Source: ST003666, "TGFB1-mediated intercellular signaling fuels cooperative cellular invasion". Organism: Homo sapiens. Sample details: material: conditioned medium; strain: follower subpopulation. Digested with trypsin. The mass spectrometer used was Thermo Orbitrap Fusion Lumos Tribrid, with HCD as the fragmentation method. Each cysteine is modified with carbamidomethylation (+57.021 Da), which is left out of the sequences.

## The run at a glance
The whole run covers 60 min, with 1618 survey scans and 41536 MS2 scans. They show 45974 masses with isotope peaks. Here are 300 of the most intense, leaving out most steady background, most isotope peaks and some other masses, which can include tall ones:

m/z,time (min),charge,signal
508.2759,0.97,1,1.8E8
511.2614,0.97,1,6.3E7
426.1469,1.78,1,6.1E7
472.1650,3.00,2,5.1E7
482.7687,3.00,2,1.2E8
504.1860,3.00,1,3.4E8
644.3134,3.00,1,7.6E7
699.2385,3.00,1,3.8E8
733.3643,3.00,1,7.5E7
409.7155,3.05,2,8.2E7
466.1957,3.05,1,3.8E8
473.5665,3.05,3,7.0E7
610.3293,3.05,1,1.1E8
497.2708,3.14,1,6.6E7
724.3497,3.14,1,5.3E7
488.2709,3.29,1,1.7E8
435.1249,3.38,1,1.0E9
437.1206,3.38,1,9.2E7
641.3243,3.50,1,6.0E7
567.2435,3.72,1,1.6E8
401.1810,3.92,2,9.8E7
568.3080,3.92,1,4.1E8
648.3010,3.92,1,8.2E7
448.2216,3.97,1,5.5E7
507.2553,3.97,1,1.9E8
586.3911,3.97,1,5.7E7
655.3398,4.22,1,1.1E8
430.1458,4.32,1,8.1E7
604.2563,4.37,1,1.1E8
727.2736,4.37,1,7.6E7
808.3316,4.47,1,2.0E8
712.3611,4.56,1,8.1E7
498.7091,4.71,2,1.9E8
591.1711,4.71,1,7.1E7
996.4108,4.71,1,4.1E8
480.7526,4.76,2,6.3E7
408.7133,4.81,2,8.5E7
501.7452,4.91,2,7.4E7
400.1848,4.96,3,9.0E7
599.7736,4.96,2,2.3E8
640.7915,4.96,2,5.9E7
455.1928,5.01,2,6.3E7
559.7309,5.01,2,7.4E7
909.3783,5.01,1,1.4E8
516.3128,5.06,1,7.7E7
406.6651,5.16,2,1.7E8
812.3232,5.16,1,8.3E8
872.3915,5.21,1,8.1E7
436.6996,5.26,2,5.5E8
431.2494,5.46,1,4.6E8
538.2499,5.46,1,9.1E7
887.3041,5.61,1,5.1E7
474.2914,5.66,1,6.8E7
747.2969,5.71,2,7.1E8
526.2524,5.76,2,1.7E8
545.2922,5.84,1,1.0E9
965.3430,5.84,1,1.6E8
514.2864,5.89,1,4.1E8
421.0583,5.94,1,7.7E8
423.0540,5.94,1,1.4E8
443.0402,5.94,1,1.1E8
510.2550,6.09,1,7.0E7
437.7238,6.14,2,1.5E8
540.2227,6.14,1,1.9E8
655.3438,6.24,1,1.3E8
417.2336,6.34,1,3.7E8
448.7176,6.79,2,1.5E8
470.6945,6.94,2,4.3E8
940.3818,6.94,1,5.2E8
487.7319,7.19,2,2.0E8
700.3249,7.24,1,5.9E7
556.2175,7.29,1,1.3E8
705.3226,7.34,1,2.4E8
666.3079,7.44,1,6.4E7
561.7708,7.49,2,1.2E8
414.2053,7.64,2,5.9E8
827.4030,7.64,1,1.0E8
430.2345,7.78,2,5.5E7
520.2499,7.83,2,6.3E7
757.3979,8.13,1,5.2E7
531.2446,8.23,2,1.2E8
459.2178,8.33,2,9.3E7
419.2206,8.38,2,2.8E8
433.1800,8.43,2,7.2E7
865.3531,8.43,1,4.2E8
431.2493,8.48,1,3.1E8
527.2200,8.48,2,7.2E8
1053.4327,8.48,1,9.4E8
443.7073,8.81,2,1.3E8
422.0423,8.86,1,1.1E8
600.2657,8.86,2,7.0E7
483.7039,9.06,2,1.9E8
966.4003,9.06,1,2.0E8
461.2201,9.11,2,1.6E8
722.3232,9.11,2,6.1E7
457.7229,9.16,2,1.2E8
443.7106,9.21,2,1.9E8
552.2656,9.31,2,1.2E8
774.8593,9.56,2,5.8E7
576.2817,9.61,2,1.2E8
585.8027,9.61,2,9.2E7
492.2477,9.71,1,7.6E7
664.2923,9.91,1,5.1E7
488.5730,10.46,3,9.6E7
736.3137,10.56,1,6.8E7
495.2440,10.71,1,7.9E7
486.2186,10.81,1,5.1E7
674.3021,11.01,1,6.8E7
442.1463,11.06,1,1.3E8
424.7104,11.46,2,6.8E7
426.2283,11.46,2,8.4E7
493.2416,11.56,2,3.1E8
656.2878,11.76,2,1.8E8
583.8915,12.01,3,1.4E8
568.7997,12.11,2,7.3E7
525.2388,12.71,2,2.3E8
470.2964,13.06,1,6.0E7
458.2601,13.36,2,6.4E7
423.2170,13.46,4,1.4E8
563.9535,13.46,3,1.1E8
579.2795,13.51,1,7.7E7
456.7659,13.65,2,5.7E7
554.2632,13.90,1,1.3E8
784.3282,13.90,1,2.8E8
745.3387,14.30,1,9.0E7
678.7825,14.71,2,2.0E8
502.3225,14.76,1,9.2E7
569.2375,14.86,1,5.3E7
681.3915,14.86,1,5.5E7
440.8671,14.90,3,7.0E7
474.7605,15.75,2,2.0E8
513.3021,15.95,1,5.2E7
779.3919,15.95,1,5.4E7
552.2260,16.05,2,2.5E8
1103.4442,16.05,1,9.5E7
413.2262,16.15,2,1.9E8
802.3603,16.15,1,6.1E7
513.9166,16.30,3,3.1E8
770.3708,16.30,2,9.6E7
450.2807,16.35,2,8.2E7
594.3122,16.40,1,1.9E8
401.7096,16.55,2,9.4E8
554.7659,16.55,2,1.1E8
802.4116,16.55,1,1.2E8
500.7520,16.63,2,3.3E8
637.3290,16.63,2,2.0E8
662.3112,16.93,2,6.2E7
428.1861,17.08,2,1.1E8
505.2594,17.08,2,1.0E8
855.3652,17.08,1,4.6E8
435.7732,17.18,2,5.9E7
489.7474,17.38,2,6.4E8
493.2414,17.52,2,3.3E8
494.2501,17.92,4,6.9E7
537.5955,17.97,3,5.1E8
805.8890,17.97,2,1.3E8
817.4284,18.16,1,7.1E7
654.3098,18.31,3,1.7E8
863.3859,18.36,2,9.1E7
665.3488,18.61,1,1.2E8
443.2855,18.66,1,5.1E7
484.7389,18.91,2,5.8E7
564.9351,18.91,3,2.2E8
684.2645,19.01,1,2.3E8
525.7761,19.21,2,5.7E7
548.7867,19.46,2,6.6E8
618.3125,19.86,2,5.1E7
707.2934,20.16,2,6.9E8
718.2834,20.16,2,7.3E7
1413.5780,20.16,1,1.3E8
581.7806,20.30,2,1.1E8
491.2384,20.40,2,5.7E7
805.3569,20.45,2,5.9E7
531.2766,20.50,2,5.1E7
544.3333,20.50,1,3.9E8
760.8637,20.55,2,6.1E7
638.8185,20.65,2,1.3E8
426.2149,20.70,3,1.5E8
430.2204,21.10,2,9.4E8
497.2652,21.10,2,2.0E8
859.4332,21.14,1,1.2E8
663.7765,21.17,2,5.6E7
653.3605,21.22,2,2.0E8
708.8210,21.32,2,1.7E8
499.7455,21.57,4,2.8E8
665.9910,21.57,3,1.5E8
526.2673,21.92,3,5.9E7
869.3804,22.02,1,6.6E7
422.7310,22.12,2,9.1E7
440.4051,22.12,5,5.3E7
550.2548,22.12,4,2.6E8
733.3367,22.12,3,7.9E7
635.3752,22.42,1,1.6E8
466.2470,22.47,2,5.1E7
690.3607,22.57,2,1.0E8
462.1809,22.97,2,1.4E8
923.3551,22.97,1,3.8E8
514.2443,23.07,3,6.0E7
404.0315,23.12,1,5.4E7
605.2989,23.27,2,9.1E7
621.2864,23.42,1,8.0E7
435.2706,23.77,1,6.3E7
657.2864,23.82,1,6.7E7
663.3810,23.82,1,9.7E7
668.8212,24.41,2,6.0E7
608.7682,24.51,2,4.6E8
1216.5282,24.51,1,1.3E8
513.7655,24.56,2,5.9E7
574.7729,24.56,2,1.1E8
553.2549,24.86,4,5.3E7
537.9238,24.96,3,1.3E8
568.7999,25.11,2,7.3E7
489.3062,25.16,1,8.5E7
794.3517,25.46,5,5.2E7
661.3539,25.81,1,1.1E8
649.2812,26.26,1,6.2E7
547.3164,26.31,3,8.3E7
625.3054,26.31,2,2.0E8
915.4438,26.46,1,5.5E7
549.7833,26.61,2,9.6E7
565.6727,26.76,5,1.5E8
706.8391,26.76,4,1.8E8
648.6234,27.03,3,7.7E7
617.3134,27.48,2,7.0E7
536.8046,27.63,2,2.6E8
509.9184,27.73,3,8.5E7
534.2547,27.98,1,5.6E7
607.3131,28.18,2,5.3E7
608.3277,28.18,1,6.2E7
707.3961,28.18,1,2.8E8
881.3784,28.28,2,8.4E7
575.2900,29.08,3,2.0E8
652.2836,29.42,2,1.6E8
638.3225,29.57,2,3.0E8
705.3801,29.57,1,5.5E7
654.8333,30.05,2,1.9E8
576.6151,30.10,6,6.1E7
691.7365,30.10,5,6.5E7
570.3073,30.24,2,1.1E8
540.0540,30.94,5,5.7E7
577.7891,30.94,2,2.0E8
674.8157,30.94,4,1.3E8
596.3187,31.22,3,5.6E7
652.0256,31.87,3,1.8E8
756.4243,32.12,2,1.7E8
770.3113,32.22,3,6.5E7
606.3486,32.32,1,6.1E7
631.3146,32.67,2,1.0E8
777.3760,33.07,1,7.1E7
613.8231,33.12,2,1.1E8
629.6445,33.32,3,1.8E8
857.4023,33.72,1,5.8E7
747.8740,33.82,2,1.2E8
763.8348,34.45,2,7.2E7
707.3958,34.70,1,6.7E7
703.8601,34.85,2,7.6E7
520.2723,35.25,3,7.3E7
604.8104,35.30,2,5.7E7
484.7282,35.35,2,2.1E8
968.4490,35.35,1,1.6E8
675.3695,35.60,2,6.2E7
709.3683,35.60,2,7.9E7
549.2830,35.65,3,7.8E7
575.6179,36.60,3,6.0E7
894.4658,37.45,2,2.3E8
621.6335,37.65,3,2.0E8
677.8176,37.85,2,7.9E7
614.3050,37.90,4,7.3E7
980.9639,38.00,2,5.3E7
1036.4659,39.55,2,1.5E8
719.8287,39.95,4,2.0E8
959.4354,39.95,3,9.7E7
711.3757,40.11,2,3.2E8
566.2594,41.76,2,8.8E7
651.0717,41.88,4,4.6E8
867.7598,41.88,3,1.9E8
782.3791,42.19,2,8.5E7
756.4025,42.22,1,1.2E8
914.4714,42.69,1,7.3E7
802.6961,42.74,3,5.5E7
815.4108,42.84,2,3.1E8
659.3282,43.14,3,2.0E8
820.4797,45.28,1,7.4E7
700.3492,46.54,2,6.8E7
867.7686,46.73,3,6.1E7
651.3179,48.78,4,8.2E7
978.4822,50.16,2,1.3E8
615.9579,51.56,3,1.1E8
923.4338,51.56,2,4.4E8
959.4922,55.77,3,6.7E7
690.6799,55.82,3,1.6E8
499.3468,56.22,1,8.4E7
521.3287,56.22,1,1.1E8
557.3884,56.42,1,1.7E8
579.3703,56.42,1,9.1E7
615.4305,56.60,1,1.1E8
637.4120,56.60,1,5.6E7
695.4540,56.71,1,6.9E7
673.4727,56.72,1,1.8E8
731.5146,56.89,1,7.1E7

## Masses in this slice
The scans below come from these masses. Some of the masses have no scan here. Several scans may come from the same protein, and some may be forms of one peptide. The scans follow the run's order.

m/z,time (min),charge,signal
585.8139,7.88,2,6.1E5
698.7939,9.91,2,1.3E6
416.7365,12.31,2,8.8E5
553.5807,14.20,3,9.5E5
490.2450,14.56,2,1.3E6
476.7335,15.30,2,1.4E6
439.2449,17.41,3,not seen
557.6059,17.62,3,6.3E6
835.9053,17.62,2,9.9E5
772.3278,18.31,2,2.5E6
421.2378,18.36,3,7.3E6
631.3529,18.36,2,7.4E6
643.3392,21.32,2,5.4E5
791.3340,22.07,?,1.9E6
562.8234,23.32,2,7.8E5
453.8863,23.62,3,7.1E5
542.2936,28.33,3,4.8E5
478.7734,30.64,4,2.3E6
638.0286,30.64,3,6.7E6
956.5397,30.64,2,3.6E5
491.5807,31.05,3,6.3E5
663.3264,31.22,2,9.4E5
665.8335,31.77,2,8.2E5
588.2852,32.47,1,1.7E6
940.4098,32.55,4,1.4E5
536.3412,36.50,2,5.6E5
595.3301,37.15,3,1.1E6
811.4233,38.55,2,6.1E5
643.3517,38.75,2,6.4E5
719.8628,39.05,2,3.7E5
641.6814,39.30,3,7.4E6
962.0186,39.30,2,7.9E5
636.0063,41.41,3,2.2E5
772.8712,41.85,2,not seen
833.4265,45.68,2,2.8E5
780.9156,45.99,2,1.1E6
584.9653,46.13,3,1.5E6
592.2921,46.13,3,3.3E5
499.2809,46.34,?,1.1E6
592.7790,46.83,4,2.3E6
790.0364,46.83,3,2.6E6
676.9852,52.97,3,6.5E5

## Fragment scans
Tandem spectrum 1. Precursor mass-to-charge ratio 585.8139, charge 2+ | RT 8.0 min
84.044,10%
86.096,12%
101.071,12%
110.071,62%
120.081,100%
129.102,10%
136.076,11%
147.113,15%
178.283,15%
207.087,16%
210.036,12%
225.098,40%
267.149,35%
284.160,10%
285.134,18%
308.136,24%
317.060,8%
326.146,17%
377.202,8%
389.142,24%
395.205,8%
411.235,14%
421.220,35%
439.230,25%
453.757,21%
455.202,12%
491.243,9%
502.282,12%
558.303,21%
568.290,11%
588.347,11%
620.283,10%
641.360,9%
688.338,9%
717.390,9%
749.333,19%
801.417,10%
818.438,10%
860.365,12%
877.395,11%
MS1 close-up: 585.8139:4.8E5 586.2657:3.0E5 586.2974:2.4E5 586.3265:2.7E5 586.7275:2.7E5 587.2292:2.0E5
Matched peaks: immonium E-H2O at 84.04; immonium L/I at 86.10; immonium Q at 101.07; y6+ at 688.34; y7+ at 801.42
Best hit: AVQALQEAQGR
Certainty: 0.60
Other candidates: something else, 0.40

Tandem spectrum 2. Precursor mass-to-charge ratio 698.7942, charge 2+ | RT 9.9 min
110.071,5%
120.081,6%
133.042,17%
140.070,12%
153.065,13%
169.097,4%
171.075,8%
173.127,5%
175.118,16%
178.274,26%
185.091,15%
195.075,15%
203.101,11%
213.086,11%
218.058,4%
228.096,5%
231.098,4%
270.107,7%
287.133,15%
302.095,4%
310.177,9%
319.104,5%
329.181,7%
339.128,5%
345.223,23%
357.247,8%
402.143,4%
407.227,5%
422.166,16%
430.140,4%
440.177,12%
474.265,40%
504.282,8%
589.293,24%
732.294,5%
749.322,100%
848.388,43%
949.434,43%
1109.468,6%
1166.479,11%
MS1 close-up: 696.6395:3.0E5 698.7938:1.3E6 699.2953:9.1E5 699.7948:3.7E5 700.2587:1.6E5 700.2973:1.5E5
Matched peaks: immonium C(cam) at 133.04; y1+ at 175.12; a2+ at 203.10; b2-H2O+ at 213.09; GC internal at 218.06; b2+ at 231.10; b3-H2O+ at 270.11; DEG internal at 302.10; TGC internal at 319.10; y3+ at 345.22; b4-H2O+ at 430.14; y4+ at 474.27; y5+ at 589.29; y6-NH3+ at 732.29; y6+ at 749.32; y7+ at 848.39; y8+ at 949.43; y9+ at 1109.47; y10+ at 1166.48
Best hit: ETGCTVCDEGLR
Certainty: 0.99
Other candidates: none found

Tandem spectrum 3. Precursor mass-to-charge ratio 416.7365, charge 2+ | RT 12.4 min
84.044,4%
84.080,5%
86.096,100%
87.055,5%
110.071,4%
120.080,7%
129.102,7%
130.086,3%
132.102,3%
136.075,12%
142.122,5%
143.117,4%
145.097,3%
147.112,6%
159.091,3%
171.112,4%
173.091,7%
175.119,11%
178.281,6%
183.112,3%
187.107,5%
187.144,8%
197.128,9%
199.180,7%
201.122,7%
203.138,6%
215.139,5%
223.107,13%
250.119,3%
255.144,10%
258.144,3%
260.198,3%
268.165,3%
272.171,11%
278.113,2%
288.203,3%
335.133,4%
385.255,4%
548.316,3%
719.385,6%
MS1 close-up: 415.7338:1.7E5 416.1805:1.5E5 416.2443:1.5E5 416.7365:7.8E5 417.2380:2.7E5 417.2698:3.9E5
Matched peaks: immonium L/I at 86.10; immonium N at 87.06; immonium Y at 136.08; a2+ at 143.12; b2+ at 171.11; y1+ at 175.12; NY-CO internal at 250.12; y2-NH3+ at 255.14; y2+ at 272.17; NY internal at 278.11; GNY internal at 335.13; y3+ at 385.26; y4+ at 548.32; y6+ at 719.39
Best hit: LGNYIPR
Certainty: 0.99
Other candidates: none found

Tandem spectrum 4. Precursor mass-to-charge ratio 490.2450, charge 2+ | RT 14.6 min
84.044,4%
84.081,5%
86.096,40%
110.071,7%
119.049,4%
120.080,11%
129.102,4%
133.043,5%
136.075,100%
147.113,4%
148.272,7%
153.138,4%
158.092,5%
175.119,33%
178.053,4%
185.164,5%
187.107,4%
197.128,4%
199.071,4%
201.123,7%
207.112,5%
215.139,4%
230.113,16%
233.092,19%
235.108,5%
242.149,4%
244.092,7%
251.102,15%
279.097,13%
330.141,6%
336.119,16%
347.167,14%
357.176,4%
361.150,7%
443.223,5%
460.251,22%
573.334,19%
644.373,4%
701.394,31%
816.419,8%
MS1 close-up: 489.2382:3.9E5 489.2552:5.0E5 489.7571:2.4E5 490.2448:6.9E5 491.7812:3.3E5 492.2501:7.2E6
Matched peaks: immonium L/I at 86.10; immonium Y at 136.08; y1-NH3+ at 158.09; y1+ at 175.12; GAL internal at 242.15; DGA internal at 244.09; a2+ at 251.10; b2+ at 279.10; y3-NH3+ at 330.14; b3+ at 336.12; y3+ at 347.17; DGAL internal at 357.18; y4-NH3+ at 443.22; y4+ at 460.25; y5+ at 573.33; y6+ at 644.37; y7+ at 701.39; y8+ at 816.42
Best hit: YDGALLGDR
Certainty: 0.99
Other candidates: none found

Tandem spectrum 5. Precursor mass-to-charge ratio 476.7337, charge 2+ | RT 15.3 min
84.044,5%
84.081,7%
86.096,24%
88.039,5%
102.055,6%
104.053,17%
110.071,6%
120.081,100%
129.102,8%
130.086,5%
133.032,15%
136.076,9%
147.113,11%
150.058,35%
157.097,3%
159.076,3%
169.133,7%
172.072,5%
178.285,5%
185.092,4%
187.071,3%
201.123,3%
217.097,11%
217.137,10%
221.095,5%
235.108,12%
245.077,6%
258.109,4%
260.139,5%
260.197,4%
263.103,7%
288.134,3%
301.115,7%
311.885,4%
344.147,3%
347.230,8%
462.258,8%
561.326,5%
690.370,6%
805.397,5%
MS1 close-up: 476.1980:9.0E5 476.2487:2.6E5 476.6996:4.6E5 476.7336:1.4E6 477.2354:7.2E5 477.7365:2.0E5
Matched peaks: immonium E-H2O at 84.04; immonium K-NH3 at 84.08; immonium L/I at 86.10; immonium D at 88.04; immonium E at 102.06; immonium F at 120.08; y1-H2O+ at 129.10; y1-NH3+ at 130.09; y1+ at 147.11; SL internal at 201.12; a2+ at 235.11; DE internal at 245.08; y2+ at 260.20; b2+ at 263.10; DEV internal at 344.15; y3+ at 347.23; y4+ at 462.26; y5+ at 561.33; y6+ at 690.37; y7+ at 805.40
Best hit: FDEVDSLK
Certainty: 0.99
Other candidates: none found

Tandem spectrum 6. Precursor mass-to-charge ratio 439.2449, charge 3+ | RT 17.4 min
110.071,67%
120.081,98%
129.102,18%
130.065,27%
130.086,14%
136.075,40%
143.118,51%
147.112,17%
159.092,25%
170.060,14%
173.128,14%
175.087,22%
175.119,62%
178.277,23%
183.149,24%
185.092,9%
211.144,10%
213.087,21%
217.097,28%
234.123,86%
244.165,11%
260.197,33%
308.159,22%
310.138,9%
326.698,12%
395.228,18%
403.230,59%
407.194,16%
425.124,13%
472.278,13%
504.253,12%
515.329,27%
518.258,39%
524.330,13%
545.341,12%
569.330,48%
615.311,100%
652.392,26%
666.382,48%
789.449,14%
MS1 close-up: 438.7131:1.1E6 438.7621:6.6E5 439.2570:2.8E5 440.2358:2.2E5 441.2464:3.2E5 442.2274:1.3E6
Matched peaks: immonium H at 110.07; a2+ at 143.12; y1+ at 175.12; y5++ at 326.70; y6++ at 395.23; y4+ at 524.33; y5+ at 652.39; y6+ at 789.45
Best hit: GLDAGLHQLHVR
Certainty: 0.70
Other candidates: something else, 0.30

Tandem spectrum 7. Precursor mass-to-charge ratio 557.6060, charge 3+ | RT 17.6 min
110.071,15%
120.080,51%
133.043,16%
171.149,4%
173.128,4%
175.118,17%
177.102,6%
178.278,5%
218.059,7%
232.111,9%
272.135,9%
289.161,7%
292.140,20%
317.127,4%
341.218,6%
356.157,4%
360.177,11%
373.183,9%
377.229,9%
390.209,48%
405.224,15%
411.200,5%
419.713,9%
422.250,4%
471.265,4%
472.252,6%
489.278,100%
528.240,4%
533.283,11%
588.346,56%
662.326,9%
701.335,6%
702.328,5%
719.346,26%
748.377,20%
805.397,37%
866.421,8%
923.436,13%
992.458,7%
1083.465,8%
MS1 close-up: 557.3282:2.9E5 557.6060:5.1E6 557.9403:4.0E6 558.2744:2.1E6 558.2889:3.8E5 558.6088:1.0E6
Matched peaks: immonium H at 110.07; immonium F at 120.08; immonium C(cam) at 133.04; y1+ at 175.12; GC internal at 218.06; y2-NH3+ at 272.14; y2+ at 289.16; b3+ at 292.14; GCV internal at 317.13; b7++ at 360.18; y3-NH3+ at 373.18; a4+ at 377.23; y3+ at 390.21; b4+ at 405.22; y4-H2O+ at 471.27; y4-NH3+ at 472.25; y4+ at 489.28; b5+ at 533.28; y5+ at 588.35; b6+ at 662.33; b7-H2O+ at 701.34; b7+ at 719.35; y6+ at 748.38; y7+ at 805.40; b8+ at 866.42; b9+ at 923.44; y9-NH3+ at 992.46; b10+ at 1083.47
Best hit: PGHLQEGFGCVVTNR
Certainty: 0.99
Other candidates: none found

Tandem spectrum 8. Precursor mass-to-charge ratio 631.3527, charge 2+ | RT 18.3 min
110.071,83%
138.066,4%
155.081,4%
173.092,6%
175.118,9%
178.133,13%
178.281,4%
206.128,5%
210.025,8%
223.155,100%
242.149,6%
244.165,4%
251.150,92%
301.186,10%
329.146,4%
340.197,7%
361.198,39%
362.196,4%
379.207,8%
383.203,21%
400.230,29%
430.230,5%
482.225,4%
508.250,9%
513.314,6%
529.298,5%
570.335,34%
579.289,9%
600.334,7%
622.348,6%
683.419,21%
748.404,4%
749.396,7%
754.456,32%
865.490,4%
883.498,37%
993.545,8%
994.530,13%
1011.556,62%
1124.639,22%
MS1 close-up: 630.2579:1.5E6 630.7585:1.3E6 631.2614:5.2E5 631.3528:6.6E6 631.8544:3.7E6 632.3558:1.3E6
Matched peaks: immonium H at 110.07; y1+ at 175.12; a2+ at 223.16; LQ internal at 242.15; b2+ at 251.15; QEA internal at 329.15; b3-H2O+ at 361.20; b3+ at 379.21; y4-NH3+ at 383.20; y4+ at 400.23; b4+ at 508.25; y5+ at 513.31; y6+ at 570.34; b5+ at 579.29; p-H2O++ at 622.35; y7+ at 683.42; b7+ at 749.40; y8+ at 754.46; y9-H2O+ at 865.49; y9+ at 883.50; y10-H2O+ at 993.55; y10-NH3+ at 994.53; y10+ at 1011.56; y11+ at 1124.64
Best hit: HLQEALGLPAGR
Certainty: 0.99
Other candidates: none found

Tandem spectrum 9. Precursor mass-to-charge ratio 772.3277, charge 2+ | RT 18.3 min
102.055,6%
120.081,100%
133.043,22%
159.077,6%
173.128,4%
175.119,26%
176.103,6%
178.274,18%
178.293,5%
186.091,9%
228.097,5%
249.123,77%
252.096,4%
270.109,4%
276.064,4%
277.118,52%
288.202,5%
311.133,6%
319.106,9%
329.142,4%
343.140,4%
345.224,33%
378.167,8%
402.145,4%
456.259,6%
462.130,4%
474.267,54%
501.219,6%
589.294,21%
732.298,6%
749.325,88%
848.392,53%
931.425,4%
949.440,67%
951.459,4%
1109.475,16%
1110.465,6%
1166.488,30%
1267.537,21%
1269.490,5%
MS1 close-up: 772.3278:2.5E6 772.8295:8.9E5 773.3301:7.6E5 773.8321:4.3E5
Against scan 2, the neutral mass is about 147.07 Da heavier. The peaks in common include that scan's y3+, y4+, y5+, y6+, y7+, y8+, y9+ and y10+. Moved by the same mass: that scan's b2+ to 378.17 (b3+ here).
Matched peaks: immonium E at 102.06; immonium F at 120.08; immonium C(cam) at 133.04; TG internal at 159.08; y1+ at 175.12; a2+ at 249.12; CD internal at 276.06; b2+ at 277.12; y2+ at 288.20; TGC internal at 319.11; y3+ at 345.22; b3+ at 378.17; y4-H2O+ at 456.26; CDEG internal at 462.13; y4+ at 474.27; y5+ at 589.29; y6-NH3+ at 732.30; y6+ at 749.33; y7+ at 848.39; y8-H2O+ at 931.43; y8+ at 949.44; y9+ at 1109.48; y10+ at 1166.49; y11+ at 1267.54
Best hit: FETGCTVCDEGLR
Certainty: 0.99
Other candidates: none found

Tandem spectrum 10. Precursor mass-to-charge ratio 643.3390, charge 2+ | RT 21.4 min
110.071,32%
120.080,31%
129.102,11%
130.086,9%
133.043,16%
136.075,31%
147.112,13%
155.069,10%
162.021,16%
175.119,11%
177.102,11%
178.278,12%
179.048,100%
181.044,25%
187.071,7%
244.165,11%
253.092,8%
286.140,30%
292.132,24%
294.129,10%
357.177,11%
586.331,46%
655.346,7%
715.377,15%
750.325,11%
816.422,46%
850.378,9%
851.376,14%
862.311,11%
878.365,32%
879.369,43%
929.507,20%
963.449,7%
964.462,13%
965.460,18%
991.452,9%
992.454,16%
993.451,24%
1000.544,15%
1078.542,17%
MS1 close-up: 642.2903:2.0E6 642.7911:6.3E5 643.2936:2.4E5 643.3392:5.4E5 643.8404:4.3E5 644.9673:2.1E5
Matched peaks: y1+ at 175.12; b2+ at 187.07; b3+ at 286.14; b4+ at 357.18; y5+ at 586.33; y6+ at 715.38; y7+ at 816.42; y8+ at 929.51; y9+ at 1000.54
Best hit: ADVALTEPNSLR
Certainty: 0.99
Other candidates: none found

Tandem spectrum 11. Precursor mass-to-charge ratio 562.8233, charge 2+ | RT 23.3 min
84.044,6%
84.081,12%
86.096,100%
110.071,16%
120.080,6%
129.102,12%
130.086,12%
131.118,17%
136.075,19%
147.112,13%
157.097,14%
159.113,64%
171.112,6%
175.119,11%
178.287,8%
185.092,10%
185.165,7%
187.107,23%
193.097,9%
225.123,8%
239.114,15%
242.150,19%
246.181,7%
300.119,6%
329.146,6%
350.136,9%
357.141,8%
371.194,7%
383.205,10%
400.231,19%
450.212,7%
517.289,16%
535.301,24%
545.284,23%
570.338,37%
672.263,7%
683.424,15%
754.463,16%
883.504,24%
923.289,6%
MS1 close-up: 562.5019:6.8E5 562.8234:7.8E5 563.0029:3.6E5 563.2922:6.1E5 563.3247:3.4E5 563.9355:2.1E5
Relative to scan 8, this peptide measures about 137.06 Da lighter. Shared peaks include that scan's y1+, y4+, y6+, y7+, y8+ and y9+. Shifted by that mass: that scan's b3+ to 242.15 (b2+ here), b4+ to 371.19 (b3+ here).
Matched peaks: immonium E-H2O at 84.04; immonium L/I at 86.10; LG internal at 171.11; y1+ at 175.12; b2-NH3+ at 225.12; b2+ at 242.15; QEA internal at 329.15; b3+ at 371.19; y4-NH3+ at 383.21; y4+ at 400.23; y6+ at 570.34; y7+ at 683.42; y8+ at 754.46; y9+ at 883.50
Best hit: LQEALGLPAGR
Certainty: 0.99
Other candidates: none found

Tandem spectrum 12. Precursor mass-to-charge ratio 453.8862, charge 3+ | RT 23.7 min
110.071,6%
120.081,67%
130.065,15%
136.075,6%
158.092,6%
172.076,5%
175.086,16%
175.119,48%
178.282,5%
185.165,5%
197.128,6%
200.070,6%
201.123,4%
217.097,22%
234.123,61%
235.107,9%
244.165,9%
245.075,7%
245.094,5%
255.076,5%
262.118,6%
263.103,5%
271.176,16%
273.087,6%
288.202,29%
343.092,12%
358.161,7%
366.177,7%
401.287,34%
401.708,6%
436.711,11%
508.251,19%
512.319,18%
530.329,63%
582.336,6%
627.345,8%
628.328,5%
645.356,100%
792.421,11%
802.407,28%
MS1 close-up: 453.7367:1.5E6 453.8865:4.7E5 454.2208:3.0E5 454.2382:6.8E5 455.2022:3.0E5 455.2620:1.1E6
Matched peaks: immonium H at 110.07; immonium F at 120.08; y1-NH3+ at 158.09; y1+ at 175.12; a2+ at 201.12; b3+ at 366.18; y4+ at 508.25
Best hit: DIHMNQIGFER
Certainty: 0.55
Other candidates: something else, 0.45

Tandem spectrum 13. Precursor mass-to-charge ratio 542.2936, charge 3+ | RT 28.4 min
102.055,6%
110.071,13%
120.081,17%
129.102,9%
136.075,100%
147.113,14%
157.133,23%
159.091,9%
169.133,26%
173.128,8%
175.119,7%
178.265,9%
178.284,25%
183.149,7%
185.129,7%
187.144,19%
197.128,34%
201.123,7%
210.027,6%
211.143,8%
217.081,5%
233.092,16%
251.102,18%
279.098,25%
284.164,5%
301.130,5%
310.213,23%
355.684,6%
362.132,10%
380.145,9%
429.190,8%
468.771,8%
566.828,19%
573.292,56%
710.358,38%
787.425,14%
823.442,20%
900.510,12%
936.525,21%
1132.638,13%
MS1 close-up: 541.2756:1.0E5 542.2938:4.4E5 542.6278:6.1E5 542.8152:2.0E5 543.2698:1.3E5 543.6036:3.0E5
Matched peaks: immonium H at 110.07; y1-H2O+ at 129.10; immonium Y at 136.08; y1+ at 147.11; PV-CO internal at 169.13; LP-CO internal at 183.15; PV internal at 197.13; LP internal at 211.14; DT internal at 217.08; a2+ at 251.10; b2+ at 279.10; LPV internal at 310.21; y7++ at 355.68; b3-H2O+ at 362.13; b3+ at 380.15; y9++ at 468.77; y11++ at 566.83; y7+ at 710.36; y8+ at 823.44; y9+ at 936.53; y11+ at 1132.64
Best hit: YDTLPVLIHGNGPTK
Certainty: 0.99
Other candidates: none found

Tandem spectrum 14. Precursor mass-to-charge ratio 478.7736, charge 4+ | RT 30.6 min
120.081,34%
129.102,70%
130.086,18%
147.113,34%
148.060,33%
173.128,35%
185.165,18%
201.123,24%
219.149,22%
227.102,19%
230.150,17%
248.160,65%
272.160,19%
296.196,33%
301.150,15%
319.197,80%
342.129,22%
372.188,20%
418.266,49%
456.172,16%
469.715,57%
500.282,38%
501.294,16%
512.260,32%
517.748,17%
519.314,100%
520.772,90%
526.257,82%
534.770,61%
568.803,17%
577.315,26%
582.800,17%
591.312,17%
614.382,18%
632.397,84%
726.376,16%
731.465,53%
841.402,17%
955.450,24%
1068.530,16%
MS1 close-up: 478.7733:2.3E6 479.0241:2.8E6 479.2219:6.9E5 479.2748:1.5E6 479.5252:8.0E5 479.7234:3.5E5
Matched peaks: y1-H2O+ at 129.10; y1-NH3+ at 130.09; y1+ at 147.11; y4-NH3++ at 201.12; PE internal at 227.10; y2-H2O+ at 230.15; y2+ at 248.16; TVA internal at 272.16; b3+ at 301.15; y3+ at 319.20; PED internal at 342.13; b4+ at 372.19; y4+ at 418.27; PEDN internal at 456.17; b9-NH3++ at 469.72; b5+ at 500.28; y5+ at 519.31; b10-NH3++ at 526.26; b10++ at 534.77; b11-NH3++ at 582.80; b11++ at 591.31; y6-H2O+ at 614.38; y6+ at 632.40; b7+ at 726.38; y7+ at 731.47; b8+ at 841.40; b9+ at 955.45; b10+ at 1068.53
Best hit: KGDAKPEDNLLVLTVATK
Certainty: 0.99
Other candidates: none found

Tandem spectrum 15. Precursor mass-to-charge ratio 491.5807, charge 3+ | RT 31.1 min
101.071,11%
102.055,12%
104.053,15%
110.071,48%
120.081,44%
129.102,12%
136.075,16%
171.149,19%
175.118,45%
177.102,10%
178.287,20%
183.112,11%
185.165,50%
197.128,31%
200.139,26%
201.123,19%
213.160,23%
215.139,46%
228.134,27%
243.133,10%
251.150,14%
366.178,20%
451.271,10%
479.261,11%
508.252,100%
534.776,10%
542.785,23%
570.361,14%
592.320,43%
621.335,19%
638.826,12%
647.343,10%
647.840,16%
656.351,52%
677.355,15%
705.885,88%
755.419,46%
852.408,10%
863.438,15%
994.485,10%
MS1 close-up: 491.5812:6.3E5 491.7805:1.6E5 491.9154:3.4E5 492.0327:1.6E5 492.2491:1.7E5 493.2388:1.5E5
Matched peaks: immonium Q at 101.07; immonium E at 102.06; immonium M at 104.05; immonium H at 110.07; immonium F at 120.08; y1+ at 175.12; a2+ at 201.12; DIH internal at 366.18; b4+ at 479.26; y4+ at 508.25; y5+ at 621.34; b7+ at 852.41; y7+ at 863.44; y8+ at 994.49
Best hit: IDIHMNQIGFER
Certainty: 0.85
Other candidates: something else, 0.15

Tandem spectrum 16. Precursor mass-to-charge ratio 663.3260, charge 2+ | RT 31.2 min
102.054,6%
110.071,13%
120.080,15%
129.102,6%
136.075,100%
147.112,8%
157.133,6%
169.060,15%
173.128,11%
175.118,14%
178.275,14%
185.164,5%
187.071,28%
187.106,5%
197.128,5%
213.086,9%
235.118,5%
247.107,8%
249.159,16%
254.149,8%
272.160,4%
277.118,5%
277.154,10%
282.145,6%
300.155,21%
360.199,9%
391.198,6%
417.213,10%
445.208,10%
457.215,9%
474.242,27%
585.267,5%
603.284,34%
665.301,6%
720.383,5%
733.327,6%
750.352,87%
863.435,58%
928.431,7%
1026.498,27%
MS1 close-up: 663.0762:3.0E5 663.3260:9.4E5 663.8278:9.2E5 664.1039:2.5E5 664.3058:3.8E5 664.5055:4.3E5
Matched peaks: a1+ at 102.05; immonium F at 120.08; immonium Y at 136.08; b2-H2O+ at 169.06; y1+ at 175.12; b2+ at 187.07; LY-CO internal at 249.16; a3+ at 272.16; FE internal at 277.12; LY internal at 277.15; b3-H2O+ at 282.15; b3+ at 300.16; y3+ at 360.20; b4-H2O+ at 445.21; y4-NH3+ at 457.22; y4+ at 474.24; y5-H2O+ at 585.27; y5+ at 603.28; y6-NH3+ at 733.33; y6+ at 750.35; y7+ at 863.44; y8+ at 1026.50
Best hit: EGLYLFENGQR
Certainty: 0.99
Other candidates: none found

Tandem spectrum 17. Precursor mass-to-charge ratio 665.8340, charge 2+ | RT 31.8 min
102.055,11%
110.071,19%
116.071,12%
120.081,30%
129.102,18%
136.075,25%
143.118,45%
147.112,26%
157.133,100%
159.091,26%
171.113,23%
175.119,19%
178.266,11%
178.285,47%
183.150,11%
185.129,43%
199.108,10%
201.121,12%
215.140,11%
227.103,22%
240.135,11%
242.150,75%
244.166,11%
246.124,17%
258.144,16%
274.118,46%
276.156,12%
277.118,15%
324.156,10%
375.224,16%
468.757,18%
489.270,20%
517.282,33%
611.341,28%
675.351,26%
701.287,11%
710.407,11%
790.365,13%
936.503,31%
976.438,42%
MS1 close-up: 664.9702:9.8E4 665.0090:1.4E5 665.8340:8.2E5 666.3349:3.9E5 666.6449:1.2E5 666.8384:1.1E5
Matched peaks: immonium E at 102.06; y1-H2O+ at 129.10; LG-CO internal at 143.12; y1+ at 147.11; a2+ at 157.13; immonium W at 159.09; LG internal at 171.11; b2+ at 185.13; b3+ at 242.15; y2-H2O+ at 258.14; y2+ at 276.16; y3+ at 375.22; y4+ at 489.27; y5+ at 675.35; y8+ at 976.44
Best hit: ALGLGEDWNVEK
Certainty: 0.99
Other candidates: none found

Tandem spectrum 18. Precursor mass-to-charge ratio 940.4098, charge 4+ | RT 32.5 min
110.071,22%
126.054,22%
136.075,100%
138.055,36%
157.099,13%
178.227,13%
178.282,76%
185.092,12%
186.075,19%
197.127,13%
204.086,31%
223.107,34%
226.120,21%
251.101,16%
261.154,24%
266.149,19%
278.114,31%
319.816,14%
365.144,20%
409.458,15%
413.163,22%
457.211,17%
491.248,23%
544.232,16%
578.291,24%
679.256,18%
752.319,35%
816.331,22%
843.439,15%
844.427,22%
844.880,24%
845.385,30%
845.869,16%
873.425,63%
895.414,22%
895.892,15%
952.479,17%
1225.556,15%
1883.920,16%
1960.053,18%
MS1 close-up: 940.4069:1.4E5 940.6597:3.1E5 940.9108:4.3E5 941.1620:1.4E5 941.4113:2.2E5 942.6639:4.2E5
Matched peaks: immonium H at 110.07; immonium Y at 136.08; a2+ at 197.13; y2+ at 261.15; SYN internal at 365.14; PEGE internal at 413.16; b4-H2O+ at 457.21; y4+ at 491.25; b6+ at 752.32; y15++ at 844.88; y15++ iso1 at 845.39; y8+ at 873.43; y16++ at 895.41
Best hit: (pyro)-QISYNYSDLDQSNVTEETPEGEEHHPVADTENK
Certainty: 0.60
Other candidates: something else, 0.40

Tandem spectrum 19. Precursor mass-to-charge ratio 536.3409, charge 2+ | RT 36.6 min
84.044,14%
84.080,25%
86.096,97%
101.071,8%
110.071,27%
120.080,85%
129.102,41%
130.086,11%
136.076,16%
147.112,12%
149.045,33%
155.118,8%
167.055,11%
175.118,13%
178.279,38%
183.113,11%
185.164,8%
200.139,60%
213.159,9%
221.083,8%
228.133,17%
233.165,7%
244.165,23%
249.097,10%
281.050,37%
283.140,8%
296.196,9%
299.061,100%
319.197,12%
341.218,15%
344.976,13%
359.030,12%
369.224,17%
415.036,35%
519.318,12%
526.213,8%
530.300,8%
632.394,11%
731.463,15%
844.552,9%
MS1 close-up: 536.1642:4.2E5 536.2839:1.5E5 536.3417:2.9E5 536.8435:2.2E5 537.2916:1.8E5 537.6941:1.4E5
Against scan 14, this peptide measures about 840.40 Da lighter. The peaks in common include that scan's y1+, y3+, y5+, y6+ and y7+. Moved by the same mass: that scan's b10+ to 228.13 (b2+ here).
Matched peaks: immonium K-NH3 at 84.08; immonium L/I at 86.10; y1-H2O+ at 129.10; y1-NH3+ at 130.09; y1+ at 147.11; a2+ at 200.14; b2+ at 228.13; y3+ at 319.20; b3+ at 341.22; y5+ at 519.32; y6+ at 632.39; y7+ at 731.46; y8+ at 844.55
Best hit: NLLVLTVATK
Certainty: 0.99
Other candidates: none found

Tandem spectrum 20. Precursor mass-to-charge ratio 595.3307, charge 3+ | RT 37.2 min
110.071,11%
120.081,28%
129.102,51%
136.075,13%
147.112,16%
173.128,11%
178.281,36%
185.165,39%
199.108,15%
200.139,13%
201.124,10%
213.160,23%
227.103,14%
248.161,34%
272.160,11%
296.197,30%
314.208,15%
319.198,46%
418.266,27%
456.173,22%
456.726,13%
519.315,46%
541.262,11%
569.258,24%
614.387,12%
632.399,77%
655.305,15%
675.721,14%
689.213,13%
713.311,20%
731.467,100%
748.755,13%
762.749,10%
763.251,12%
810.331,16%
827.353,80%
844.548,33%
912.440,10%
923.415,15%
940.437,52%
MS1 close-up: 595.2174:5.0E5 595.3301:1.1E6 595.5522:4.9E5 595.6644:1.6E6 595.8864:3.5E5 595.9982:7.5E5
Compared with scan 14, the neutral mass is about 128.10 Da lighter. Recurring here: scan 14's y1+, y2+, y3+, y4+, y5+, y6+ and y7+. Shifted by that mass: scan 14's b8+ to 713.31 (b7+ here), b9+ to 827.35 (b8+ here), b10+ to 940.44 (b9+ here).
Matched peaks: y1-H2O+ at 129.10; y1+ at 147.11; LV-CO internal at 185.17; PE-CO internal at 199.11; AK internal at 200.14; y4-NH3++ at 201.12; LV internal at 213.16; PE internal at 227.10; y2+ at 248.16; TVA internal at 272.16; VLT-H2O internal at 296.20; VLT internal at 314.21; y3+ at 319.20; y4+ at 418.27; PEDN internal at 456.17; y5+ at 519.32; PEDNL internal at 569.26; y6-H2O+ at 614.39; y6+ at 632.40; b7+ at 713.31; y7+ at 731.47; b8-NH3+ at 810.33; b8+ at 827.35; y8+ at 844.55; a9+ at 912.44; b9-NH3+ at 923.42; b9+ at 940.44
Best hit: GDAKPEDNLLVLTVATK
Certainty: 0.99
Other candidates: none found

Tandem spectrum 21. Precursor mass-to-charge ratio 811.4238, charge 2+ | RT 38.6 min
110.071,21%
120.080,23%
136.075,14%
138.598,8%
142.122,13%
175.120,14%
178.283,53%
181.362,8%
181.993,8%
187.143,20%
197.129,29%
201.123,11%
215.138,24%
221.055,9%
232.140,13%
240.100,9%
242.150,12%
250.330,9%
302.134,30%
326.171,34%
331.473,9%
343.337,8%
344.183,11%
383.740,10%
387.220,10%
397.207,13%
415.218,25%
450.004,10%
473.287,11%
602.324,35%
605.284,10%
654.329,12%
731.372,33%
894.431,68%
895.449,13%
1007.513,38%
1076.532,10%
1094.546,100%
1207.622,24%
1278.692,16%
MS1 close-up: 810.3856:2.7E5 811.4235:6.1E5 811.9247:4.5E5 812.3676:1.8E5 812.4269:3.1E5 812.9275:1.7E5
Matched peaks: immonium Y at 136.08; y1+ at 175.12; a2+ at 187.14; b2-H2O+ at 197.13; LS internal at 201.12; b2+ at 215.14; y2+ at 232.14; QL internal at 242.15; TEA internal at 302.13; b3-H2O+ at 326.17; b3+ at 344.18; a4+ at 387.22; b4-H2O+ at 397.21; b4+ at 415.22; y4+ at 473.29; y5+ at 602.32; y6+ at 731.37; y7+ at 894.43; y8+ at 1007.51; y9-H2O+ at 1076.53; y9+ at 1094.55; y10+ at 1207.62
Best hit: LTEALSLYEEQLGR
Certainty: 0.99
Other candidates: none found

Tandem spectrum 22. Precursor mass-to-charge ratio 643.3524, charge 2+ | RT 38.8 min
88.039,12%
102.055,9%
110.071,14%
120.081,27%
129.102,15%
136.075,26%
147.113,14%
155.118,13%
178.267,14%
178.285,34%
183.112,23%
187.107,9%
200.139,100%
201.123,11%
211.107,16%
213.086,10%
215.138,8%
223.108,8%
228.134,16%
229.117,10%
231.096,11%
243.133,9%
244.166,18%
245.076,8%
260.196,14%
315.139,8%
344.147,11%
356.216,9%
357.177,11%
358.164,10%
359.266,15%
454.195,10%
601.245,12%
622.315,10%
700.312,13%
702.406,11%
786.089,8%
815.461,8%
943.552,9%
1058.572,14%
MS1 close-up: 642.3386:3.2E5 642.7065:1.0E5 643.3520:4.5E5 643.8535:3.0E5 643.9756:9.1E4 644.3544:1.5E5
Matched peaks: immonium D at 88.04; immonium E at 102.06; y1-H2O+ at 129.10; y1+ at 147.11; a2+ at 200.14; b2-NH3+ at 211.11; b2+ at 228.13; y2+ at 260.20; DEV internal at 344.15; LDGA internal at 357.18; LDE internal at 358.16; y3+ at 359.27; b5-NH3+ at 454.20; y6+ at 702.41; y9+ at 943.55; y10+ at 1058.57
Best hit: NLDGALDEVVLK
Certainty: 0.99
Other candidates: none found

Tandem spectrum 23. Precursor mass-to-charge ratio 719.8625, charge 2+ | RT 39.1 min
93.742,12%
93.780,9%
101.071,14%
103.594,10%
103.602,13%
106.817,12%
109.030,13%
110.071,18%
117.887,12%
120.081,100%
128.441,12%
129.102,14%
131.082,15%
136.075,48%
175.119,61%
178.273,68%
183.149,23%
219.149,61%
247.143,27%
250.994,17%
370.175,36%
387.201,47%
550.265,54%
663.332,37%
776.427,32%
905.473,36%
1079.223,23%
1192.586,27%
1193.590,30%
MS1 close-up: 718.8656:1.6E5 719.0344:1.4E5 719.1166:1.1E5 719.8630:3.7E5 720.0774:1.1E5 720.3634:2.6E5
Matched peaks: immonium F at 120.08; immonium Y at 136.08; y1+ at 175.12; a2+ at 219.15; b2+ at 247.14; y3-NH3+ at 370.18; y3+ at 387.20; y4+ at 550.27; y6+ at 776.43; y7+ at 905.47; y10+ at 1192.59; y10+ iso1 at 1193.59
Best hit: VFSAEELIYPDR
Certainty: 0.99
Other candidates: none found

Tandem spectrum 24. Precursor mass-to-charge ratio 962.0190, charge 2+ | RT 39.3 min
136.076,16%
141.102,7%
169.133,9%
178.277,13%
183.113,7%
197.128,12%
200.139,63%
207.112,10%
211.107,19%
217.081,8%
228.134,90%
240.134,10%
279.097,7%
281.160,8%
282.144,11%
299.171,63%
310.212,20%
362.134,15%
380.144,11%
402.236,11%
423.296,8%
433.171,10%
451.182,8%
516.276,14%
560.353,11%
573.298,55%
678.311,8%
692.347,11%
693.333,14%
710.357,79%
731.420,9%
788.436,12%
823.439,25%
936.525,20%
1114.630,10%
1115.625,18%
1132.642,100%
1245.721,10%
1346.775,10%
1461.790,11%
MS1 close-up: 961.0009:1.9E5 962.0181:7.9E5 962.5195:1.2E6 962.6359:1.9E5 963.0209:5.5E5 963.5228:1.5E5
Against scan 13, the neutral mass is about 298.16 Da heavier. Shared peaks include that scan's y7+, y8+, y9+ and y11+. Shifted by that mass: that scan's b3+ to 678.31 (b6+ here).
Matched peaks: immonium Y at 136.08; PV-CO internal at 169.13; PV internal at 197.13; a2+ at 200.14; b2-NH3+ at 211.11; DT internal at 217.08; b2+ at 228.13; YD internal at 279.10; b3-H2O+ at 281.16; b3-NH3+ at 282.14; b3+ at 299.17; LPV internal at 310.21; YDT-H2O internal at 362.13; YDT internal at 380.14; y4+ at 402.24; LPVL internal at 423.30; AYDT internal at 451.18; y5+ at 516.28; PVLIH internal at 560.35; y6+ at 573.30; b6+ at 678.31; y7-H2O+ at 692.35; y7-NH3+ at 693.33; y7+ at 710.36; y8+ at 823.44; y9+ at 936.53; y11-H2O+ at 1114.63; y11-NH3+ at 1115.63; y11+ at 1132.64; y12+ at 1245.72; y13+ at 1346.78; y14+ at 1461.79
Best hit: NLAYDTLPVLIHGNGPTK
Certainty: 0.99
Other candidates: none found

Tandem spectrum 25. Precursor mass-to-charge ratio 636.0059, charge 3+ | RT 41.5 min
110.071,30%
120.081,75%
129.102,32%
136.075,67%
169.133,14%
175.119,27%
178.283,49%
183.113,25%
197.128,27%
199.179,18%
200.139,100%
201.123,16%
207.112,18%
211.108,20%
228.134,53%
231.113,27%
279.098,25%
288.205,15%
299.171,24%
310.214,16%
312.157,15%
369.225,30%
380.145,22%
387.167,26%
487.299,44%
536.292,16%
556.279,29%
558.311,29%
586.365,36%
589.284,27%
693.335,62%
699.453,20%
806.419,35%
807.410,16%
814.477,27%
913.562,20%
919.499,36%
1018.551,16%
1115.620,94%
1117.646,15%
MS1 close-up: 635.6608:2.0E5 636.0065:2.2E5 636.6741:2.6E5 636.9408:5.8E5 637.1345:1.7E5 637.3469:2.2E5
Matched peaks: immonium H at 110.07; y1-H2O+ at 129.10; immonium Y at 136.08; PV-CO internal at 169.13; PV internal at 197.13; a2+ at 200.14; b2-NH3+ at 211.11; b2+ at 228.13; YD internal at 279.10; b3+ at 299.17; LPV internal at 310.21; YDT internal at 380.15; y6+ at 556.28; y11++ at 558.31; y7+ at 693.34; y8+ at 806.42; y9+ at 919.50; y10+ at 1018.55; y11+ at 1115.62
Best hit: NLAYDTLPVLIHGN(-nh3)GPTK
Certainty: 0.35
Other candidates: something else, 0.65

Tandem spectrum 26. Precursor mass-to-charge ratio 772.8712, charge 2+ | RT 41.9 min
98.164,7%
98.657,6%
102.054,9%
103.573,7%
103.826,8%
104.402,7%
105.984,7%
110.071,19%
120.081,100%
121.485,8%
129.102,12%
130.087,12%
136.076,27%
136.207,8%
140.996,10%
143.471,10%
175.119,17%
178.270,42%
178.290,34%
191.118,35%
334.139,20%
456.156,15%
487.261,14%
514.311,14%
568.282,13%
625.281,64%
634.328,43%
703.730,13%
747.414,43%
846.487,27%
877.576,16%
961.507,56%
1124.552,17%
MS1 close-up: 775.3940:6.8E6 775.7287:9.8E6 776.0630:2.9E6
Matched peaks: immonium F at 120.08; immonium Y at 136.08; y1+ at 175.12; a2+ at 191.12; b3+ at 334.14; y5+ at 487.26; y6+ at 634.33; y7+ at 747.41; y8+ at 846.49; y9+ at 961.51
Best hit: FADSYDVLFASGPR
Certainty: 0.99
Other candidates: none found

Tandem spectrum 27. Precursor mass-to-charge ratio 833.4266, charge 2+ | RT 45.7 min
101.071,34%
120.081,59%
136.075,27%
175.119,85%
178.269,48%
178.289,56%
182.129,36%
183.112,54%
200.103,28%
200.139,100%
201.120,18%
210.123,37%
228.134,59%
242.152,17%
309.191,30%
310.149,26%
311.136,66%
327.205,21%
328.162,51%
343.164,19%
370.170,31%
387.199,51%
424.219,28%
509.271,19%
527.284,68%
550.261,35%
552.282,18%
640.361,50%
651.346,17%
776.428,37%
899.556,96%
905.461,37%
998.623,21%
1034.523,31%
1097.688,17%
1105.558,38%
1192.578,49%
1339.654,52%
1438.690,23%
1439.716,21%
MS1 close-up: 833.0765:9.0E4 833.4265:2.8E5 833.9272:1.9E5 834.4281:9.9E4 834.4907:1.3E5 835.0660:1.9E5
Against scan 23, the neutral mass is about 227.13 Da heavier. The peaks in common include scan 23's y1+, y3+, y4+, y6+, y7+ and y10+.
Matched peaks: a1+ at 101.07; immonium F at 120.08; immonium Y at 136.08; y1+ at 175.12; a2+ at 200.14; b2-H2O+ at 210.12; b2+ at 228.13; b3-H2O+ at 309.19; b3+ at 327.21; y3-NH3+ at 370.17; y3+ at 387.20; y4+ at 550.26; y6+ at 776.43; y7+ at 905.46; y8+ at 1034.52; y9+ at 1105.56; y10+ at 1192.58; y11+ at 1339.65
Best hit: QVVFSAEELIYPDR
Certainty: 0.99
Other candidates: none found

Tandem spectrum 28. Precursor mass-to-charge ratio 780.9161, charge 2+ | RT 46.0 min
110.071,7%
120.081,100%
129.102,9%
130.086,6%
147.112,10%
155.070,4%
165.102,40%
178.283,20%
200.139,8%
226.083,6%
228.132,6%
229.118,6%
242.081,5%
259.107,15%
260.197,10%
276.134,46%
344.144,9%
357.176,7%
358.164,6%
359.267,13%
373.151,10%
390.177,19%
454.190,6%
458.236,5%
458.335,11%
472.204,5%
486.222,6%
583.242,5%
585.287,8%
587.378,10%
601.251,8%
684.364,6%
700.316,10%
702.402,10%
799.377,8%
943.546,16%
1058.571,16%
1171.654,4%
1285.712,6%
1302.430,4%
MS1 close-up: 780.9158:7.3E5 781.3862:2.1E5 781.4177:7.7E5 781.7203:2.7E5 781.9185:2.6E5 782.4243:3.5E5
Relative to scan 22, the neutral mass is about 275.13 Da heavier. Shared peaks include that scan's y1+, y2+, y3+, y6+, y9+ and y10+.
Matched peaks: immonium F at 120.08; y1-H2O+ at 129.10; y1-NH3+ at 130.09; y1+ at 147.11; NL-CO internal at 200.14; NL internal at 228.13; LD internal at 229.12; b2-NH3+ at 259.11; y2+ at 260.20; b2+ at 276.13; DEV internal at 344.14; LDGA internal at 357.18; y3+ at 359.27; b3-NH3+ at 373.15; b3+ at 390.18; y4+ at 458.34; y5+ at 587.38; y6+ at 702.40; y9+ at 943.55; y10+ at 1058.57; y11+ at 1171.65
Best hit: FQNLDGALDEVVLK
Certainty: 0.99
Other candidates: none found

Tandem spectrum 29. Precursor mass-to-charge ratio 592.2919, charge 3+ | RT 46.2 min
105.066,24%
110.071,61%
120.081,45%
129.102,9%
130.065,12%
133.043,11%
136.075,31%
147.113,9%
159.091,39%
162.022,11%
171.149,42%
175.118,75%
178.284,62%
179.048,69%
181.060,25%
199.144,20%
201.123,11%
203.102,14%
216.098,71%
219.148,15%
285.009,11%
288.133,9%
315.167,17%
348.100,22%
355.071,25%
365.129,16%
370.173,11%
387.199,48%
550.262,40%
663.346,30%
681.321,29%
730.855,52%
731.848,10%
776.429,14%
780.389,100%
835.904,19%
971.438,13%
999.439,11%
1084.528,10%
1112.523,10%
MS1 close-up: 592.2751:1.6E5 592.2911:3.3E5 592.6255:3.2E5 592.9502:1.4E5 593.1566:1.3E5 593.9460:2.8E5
Relative to scan 27, the neutral mass is about 109.02 Da heavier. The peaks in common include scan 27's y1+, y3+, y4+ and y6+.
Matched peaks: immonium F at 120.08; immonium Y at 136.08; VV-CO internal at 171.15; y1+ at 175.12; VV internal at 199.14; b2+ at 216.10; b3+ at 315.17; y3-NH3+ at 370.17; y3+ at 387.20; y4+ at 550.26; y5+ at 663.35; y11++ at 681.32; y12++ at 730.86; y6+ at 776.43; y13++ at 780.39; y14-NH3++ at 835.90; a9+ at 971.44; b9+ at 999.44; a10+ at 1084.53; b10+ at 1112.52
Best hit: SQVVFSAEELIYPDR with a sodium ion in place of a proton (+21.982 Da) (unlocalised)
Certainty: 0.90
Other candidates: none found

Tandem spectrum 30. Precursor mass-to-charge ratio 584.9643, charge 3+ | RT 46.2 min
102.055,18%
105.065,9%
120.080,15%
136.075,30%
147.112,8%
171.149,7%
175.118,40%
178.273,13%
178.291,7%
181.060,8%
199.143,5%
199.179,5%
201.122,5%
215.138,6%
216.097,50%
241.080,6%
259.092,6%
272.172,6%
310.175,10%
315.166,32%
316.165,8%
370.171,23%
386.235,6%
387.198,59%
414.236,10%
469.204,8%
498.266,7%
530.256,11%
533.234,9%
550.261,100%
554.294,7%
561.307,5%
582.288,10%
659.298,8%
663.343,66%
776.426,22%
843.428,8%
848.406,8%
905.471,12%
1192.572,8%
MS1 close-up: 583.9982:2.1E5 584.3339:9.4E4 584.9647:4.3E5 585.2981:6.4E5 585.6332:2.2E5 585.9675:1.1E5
Relative to scan 29, this peptide measures about 21.98 Da lighter. Recurring here: that scan's b2+, b3+, y1+, y3+, y4+, y5+ and y6+.
Matched peaks: immonium E at 102.06; immonium F at 120.08; immonium Y at 136.08; VV-CO internal at 171.15; y1+ at 175.12; VV internal at 199.14; b2+ at 216.10; EE-H2O internal at 241.08; EE internal at 259.09; b3+ at 315.17; y3-NH3+ at 370.17; y3+ at 387.20; b4+ at 414.24; y4-NH3+ at 533.23; y4+ at 550.26; b5+ at 561.31; y5+ at 663.34; y6+ at 776.43; b8+ at 848.41; y7+ at 905.47; y10+ at 1192.57
Best hit: SQVVFSAEELIYPDR
Certainty: 0.99
Other candidates: none found

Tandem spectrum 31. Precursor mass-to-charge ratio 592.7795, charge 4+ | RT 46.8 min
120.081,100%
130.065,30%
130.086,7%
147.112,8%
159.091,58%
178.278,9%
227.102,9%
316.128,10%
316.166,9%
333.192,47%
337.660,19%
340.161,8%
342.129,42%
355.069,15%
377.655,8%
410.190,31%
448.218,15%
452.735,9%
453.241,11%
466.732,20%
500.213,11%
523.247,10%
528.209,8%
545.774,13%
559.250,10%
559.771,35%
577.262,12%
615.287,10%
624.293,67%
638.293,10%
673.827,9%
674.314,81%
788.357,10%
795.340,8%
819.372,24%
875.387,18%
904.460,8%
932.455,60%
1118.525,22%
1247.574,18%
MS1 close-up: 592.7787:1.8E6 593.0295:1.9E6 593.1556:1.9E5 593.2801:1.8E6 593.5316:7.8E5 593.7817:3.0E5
Matched peaks: immonium F at 120.08; y1-NH3+ at 130.09; y1+ at 147.11; immonium W at 159.09; PE internal at 227.10; WE internal at 316.13; y2-NH3+ at 316.17; y2+ at 333.19; y5++ at 337.66; b3+ at 340.16; PED internal at 342.13; b7++ at 410.19; y3+ at 448.22; b4+ at 453.24; b8++ at 466.73; PEDW internal at 528.21; y4-H2O+ at 559.25; b9++ at 559.77; y4+ at 577.26; b10-H2O++ at 615.29; b10++ at 624.29; b11++ at 673.83; y5+ at 674.31; y6+ at 788.36; b7+ at 819.37; y7+ at 875.39; a8+ at 904.46; b8+ at 932.46; b10+ at 1247.57
Best hit: TTHLHNDLWEVFSNPEDWK
Certainty: 0.99
Other candidates: none found

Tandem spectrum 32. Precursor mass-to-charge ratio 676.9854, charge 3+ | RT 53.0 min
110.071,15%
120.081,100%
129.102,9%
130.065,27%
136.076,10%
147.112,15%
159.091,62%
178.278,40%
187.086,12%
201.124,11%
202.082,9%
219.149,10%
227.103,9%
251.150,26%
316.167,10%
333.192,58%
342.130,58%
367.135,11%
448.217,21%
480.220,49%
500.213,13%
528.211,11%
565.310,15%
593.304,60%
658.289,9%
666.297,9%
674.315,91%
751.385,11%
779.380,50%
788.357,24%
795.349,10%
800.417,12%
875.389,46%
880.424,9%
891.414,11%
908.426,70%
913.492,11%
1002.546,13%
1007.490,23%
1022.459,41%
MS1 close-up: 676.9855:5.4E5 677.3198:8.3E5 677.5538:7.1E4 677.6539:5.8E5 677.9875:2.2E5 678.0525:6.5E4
Relative to scan 31, the neutral mass is about 339.15 Da lighter. The peaks in common include that scan's y1+, y2+, y3+, y5+, y6+ and y7+. Moved by the same mass: scan 31's b7+ to 480.22 (b4+ here), b8+ to 593.30 (b5+ here), b10+ to 908.43 (b7+ here).
Matched peaks: immonium H at 110.07; immonium F at 120.08; y1-H2O+ at 129.10; y1+ at 147.11; immonium W at 159.09; SN internal at 202.08; PE internal at 227.10; b2+ at 251.15; y2-NH3+ at 316.17; y2+ at 333.19; PED internal at 342.13; HND internal at 367.14; y3+ at 448.22; b4+ at 480.22; PEDW internal at 528.21; a5+ at 565.31; b5+ at 593.30; y5+ at 674.32; a6+ at 751.39; b6+ at 779.38; y6+ at 788.36; y7+ at 875.39; b7+ at 908.43; b8+ at 1007.49; y8+ at 1022.46
Best hit: LHNDLWEVFSNPEDWK
Certainty: 0.99
Other candidates: none found

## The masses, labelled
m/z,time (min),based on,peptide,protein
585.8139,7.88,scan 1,AVQALQEAQGR (uncertain),"CLEC11A, if the peptide is right"
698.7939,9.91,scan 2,ETGCTVCDEGLR,PLOD1
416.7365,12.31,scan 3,LGNYIPR,PLOD1
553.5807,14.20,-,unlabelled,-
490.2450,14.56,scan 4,YDGALLGDR,EIF4H
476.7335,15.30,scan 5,FDEVDSLK,EIF4H
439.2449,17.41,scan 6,GLDAGLHQLHVR (uncertain),"CLEC11A, if the peptide is right"
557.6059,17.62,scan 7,PGHLQEGFGCVVTNR,SERBP1
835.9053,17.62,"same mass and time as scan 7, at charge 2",PGHLQEGFGCVVTNR,SERBP1
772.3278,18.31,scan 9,FETGCTVCDEGLR,PLOD1
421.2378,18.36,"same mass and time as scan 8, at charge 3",HLQEALGLPAGR,CLEC11A
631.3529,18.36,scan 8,HLQEALGLPAGR,CLEC11A
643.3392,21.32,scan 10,ADVALTEPNSLR,PLOD1
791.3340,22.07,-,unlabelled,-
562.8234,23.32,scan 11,LQEALGLPAGR,CLEC11A
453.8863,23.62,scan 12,DIHMNQIGFER (uncertain),"PLOD1, if the peptide is right"
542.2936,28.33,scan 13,YDTLPVLIHGNGPTK,PLOD1
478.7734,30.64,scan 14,KGDAKPEDNLLVLTVATK,PLOD1
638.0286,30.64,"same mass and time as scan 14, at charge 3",KGDAKPEDNLLVLTVATK,PLOD1
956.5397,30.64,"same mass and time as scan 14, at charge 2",KGDAKPEDNLLVLTVATK,PLOD1
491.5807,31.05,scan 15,IDIHMNQIGFER,PLOD1
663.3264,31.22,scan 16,EGLYLFENGQR,CLEC11A
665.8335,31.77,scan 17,ALGLGEDWNVEK,PLOD1
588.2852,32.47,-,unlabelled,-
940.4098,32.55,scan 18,(pyro)-QISYNYSDLDQSNVTEETPEGEEHHPVADTENK (uncertain),"SERBP1, if the peptide is right"
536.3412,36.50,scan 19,NLLVLTVATK,PLOD1
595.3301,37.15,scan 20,GDAKPEDNLLVLTVATK,PLOD1
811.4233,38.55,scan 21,LTEALSLYEEQLGR,SMS
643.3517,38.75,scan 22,NLDGALDEVVLK,PLOD1
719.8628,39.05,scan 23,VFSAEELIYPDR,PLOD1
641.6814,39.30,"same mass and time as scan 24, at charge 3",NLAYDTLPVLIHGNGPTK,PLOD1
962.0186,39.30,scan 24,NLAYDTLPVLIHGNGPTK,PLOD1
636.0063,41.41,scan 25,NLAYDTLPVLIHGN(-nh3)GPTK (only a guess),"PLOD1, if the peptide is right"
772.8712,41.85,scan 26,FADSYDVLFASGPR,PLOD1
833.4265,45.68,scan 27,QVVFSAEELIYPDR,PLOD1
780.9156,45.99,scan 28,FQNLDGALDEVVLK,PLOD1
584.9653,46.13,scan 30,SQVVFSAEELIYPDR,PLOD1
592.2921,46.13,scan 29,SQVVFSAEELIYPDR with a sodium ion in place of a proton (+21.982 Da) (unlocalised),PLOD1
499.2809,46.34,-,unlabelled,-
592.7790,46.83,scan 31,TTHLHNDLWEVFSNPEDWK,PLOD1
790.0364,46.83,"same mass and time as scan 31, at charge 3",TTHLHNDLWEVFSNPEDWK,PLOD1
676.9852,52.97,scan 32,LHNDLWEVFSNPEDWK,PLOD1

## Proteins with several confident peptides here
- Scans 2, 3, 9, 10, 13, 14, 15, 17, 19, 20, 22, 23, 24, 26, 27, 28, 29, 30, 31 and 32: 19 peptides of Procollagen-lysine,2-oxoglutarate 5-dioxygenase 1 (PLOD1, Q02809). These scans cover residues 19-36, 57-68, 98-111, 122-136, 207-220, 230-247, 253-259, 263-275, 383-394, 513-531 and 599-610 of its 727 residues. Scans 12 and 25 may belong here too.
- Scans 4 and 5: 2 peptides of Eukaryotic translation initiation factor 4H (EIF4H, Q15056). These scans cover residues 89-96 and 101-109 of its 248 residues.
- Scans 8, 11 and 16: 3 peptides of C-type lectin domain family 11 member A (CLEC11A, Q9Y240). These scans cover residues 50-61 and 248-258 of its 323 residues. Scans 1 and 6 may belong here too.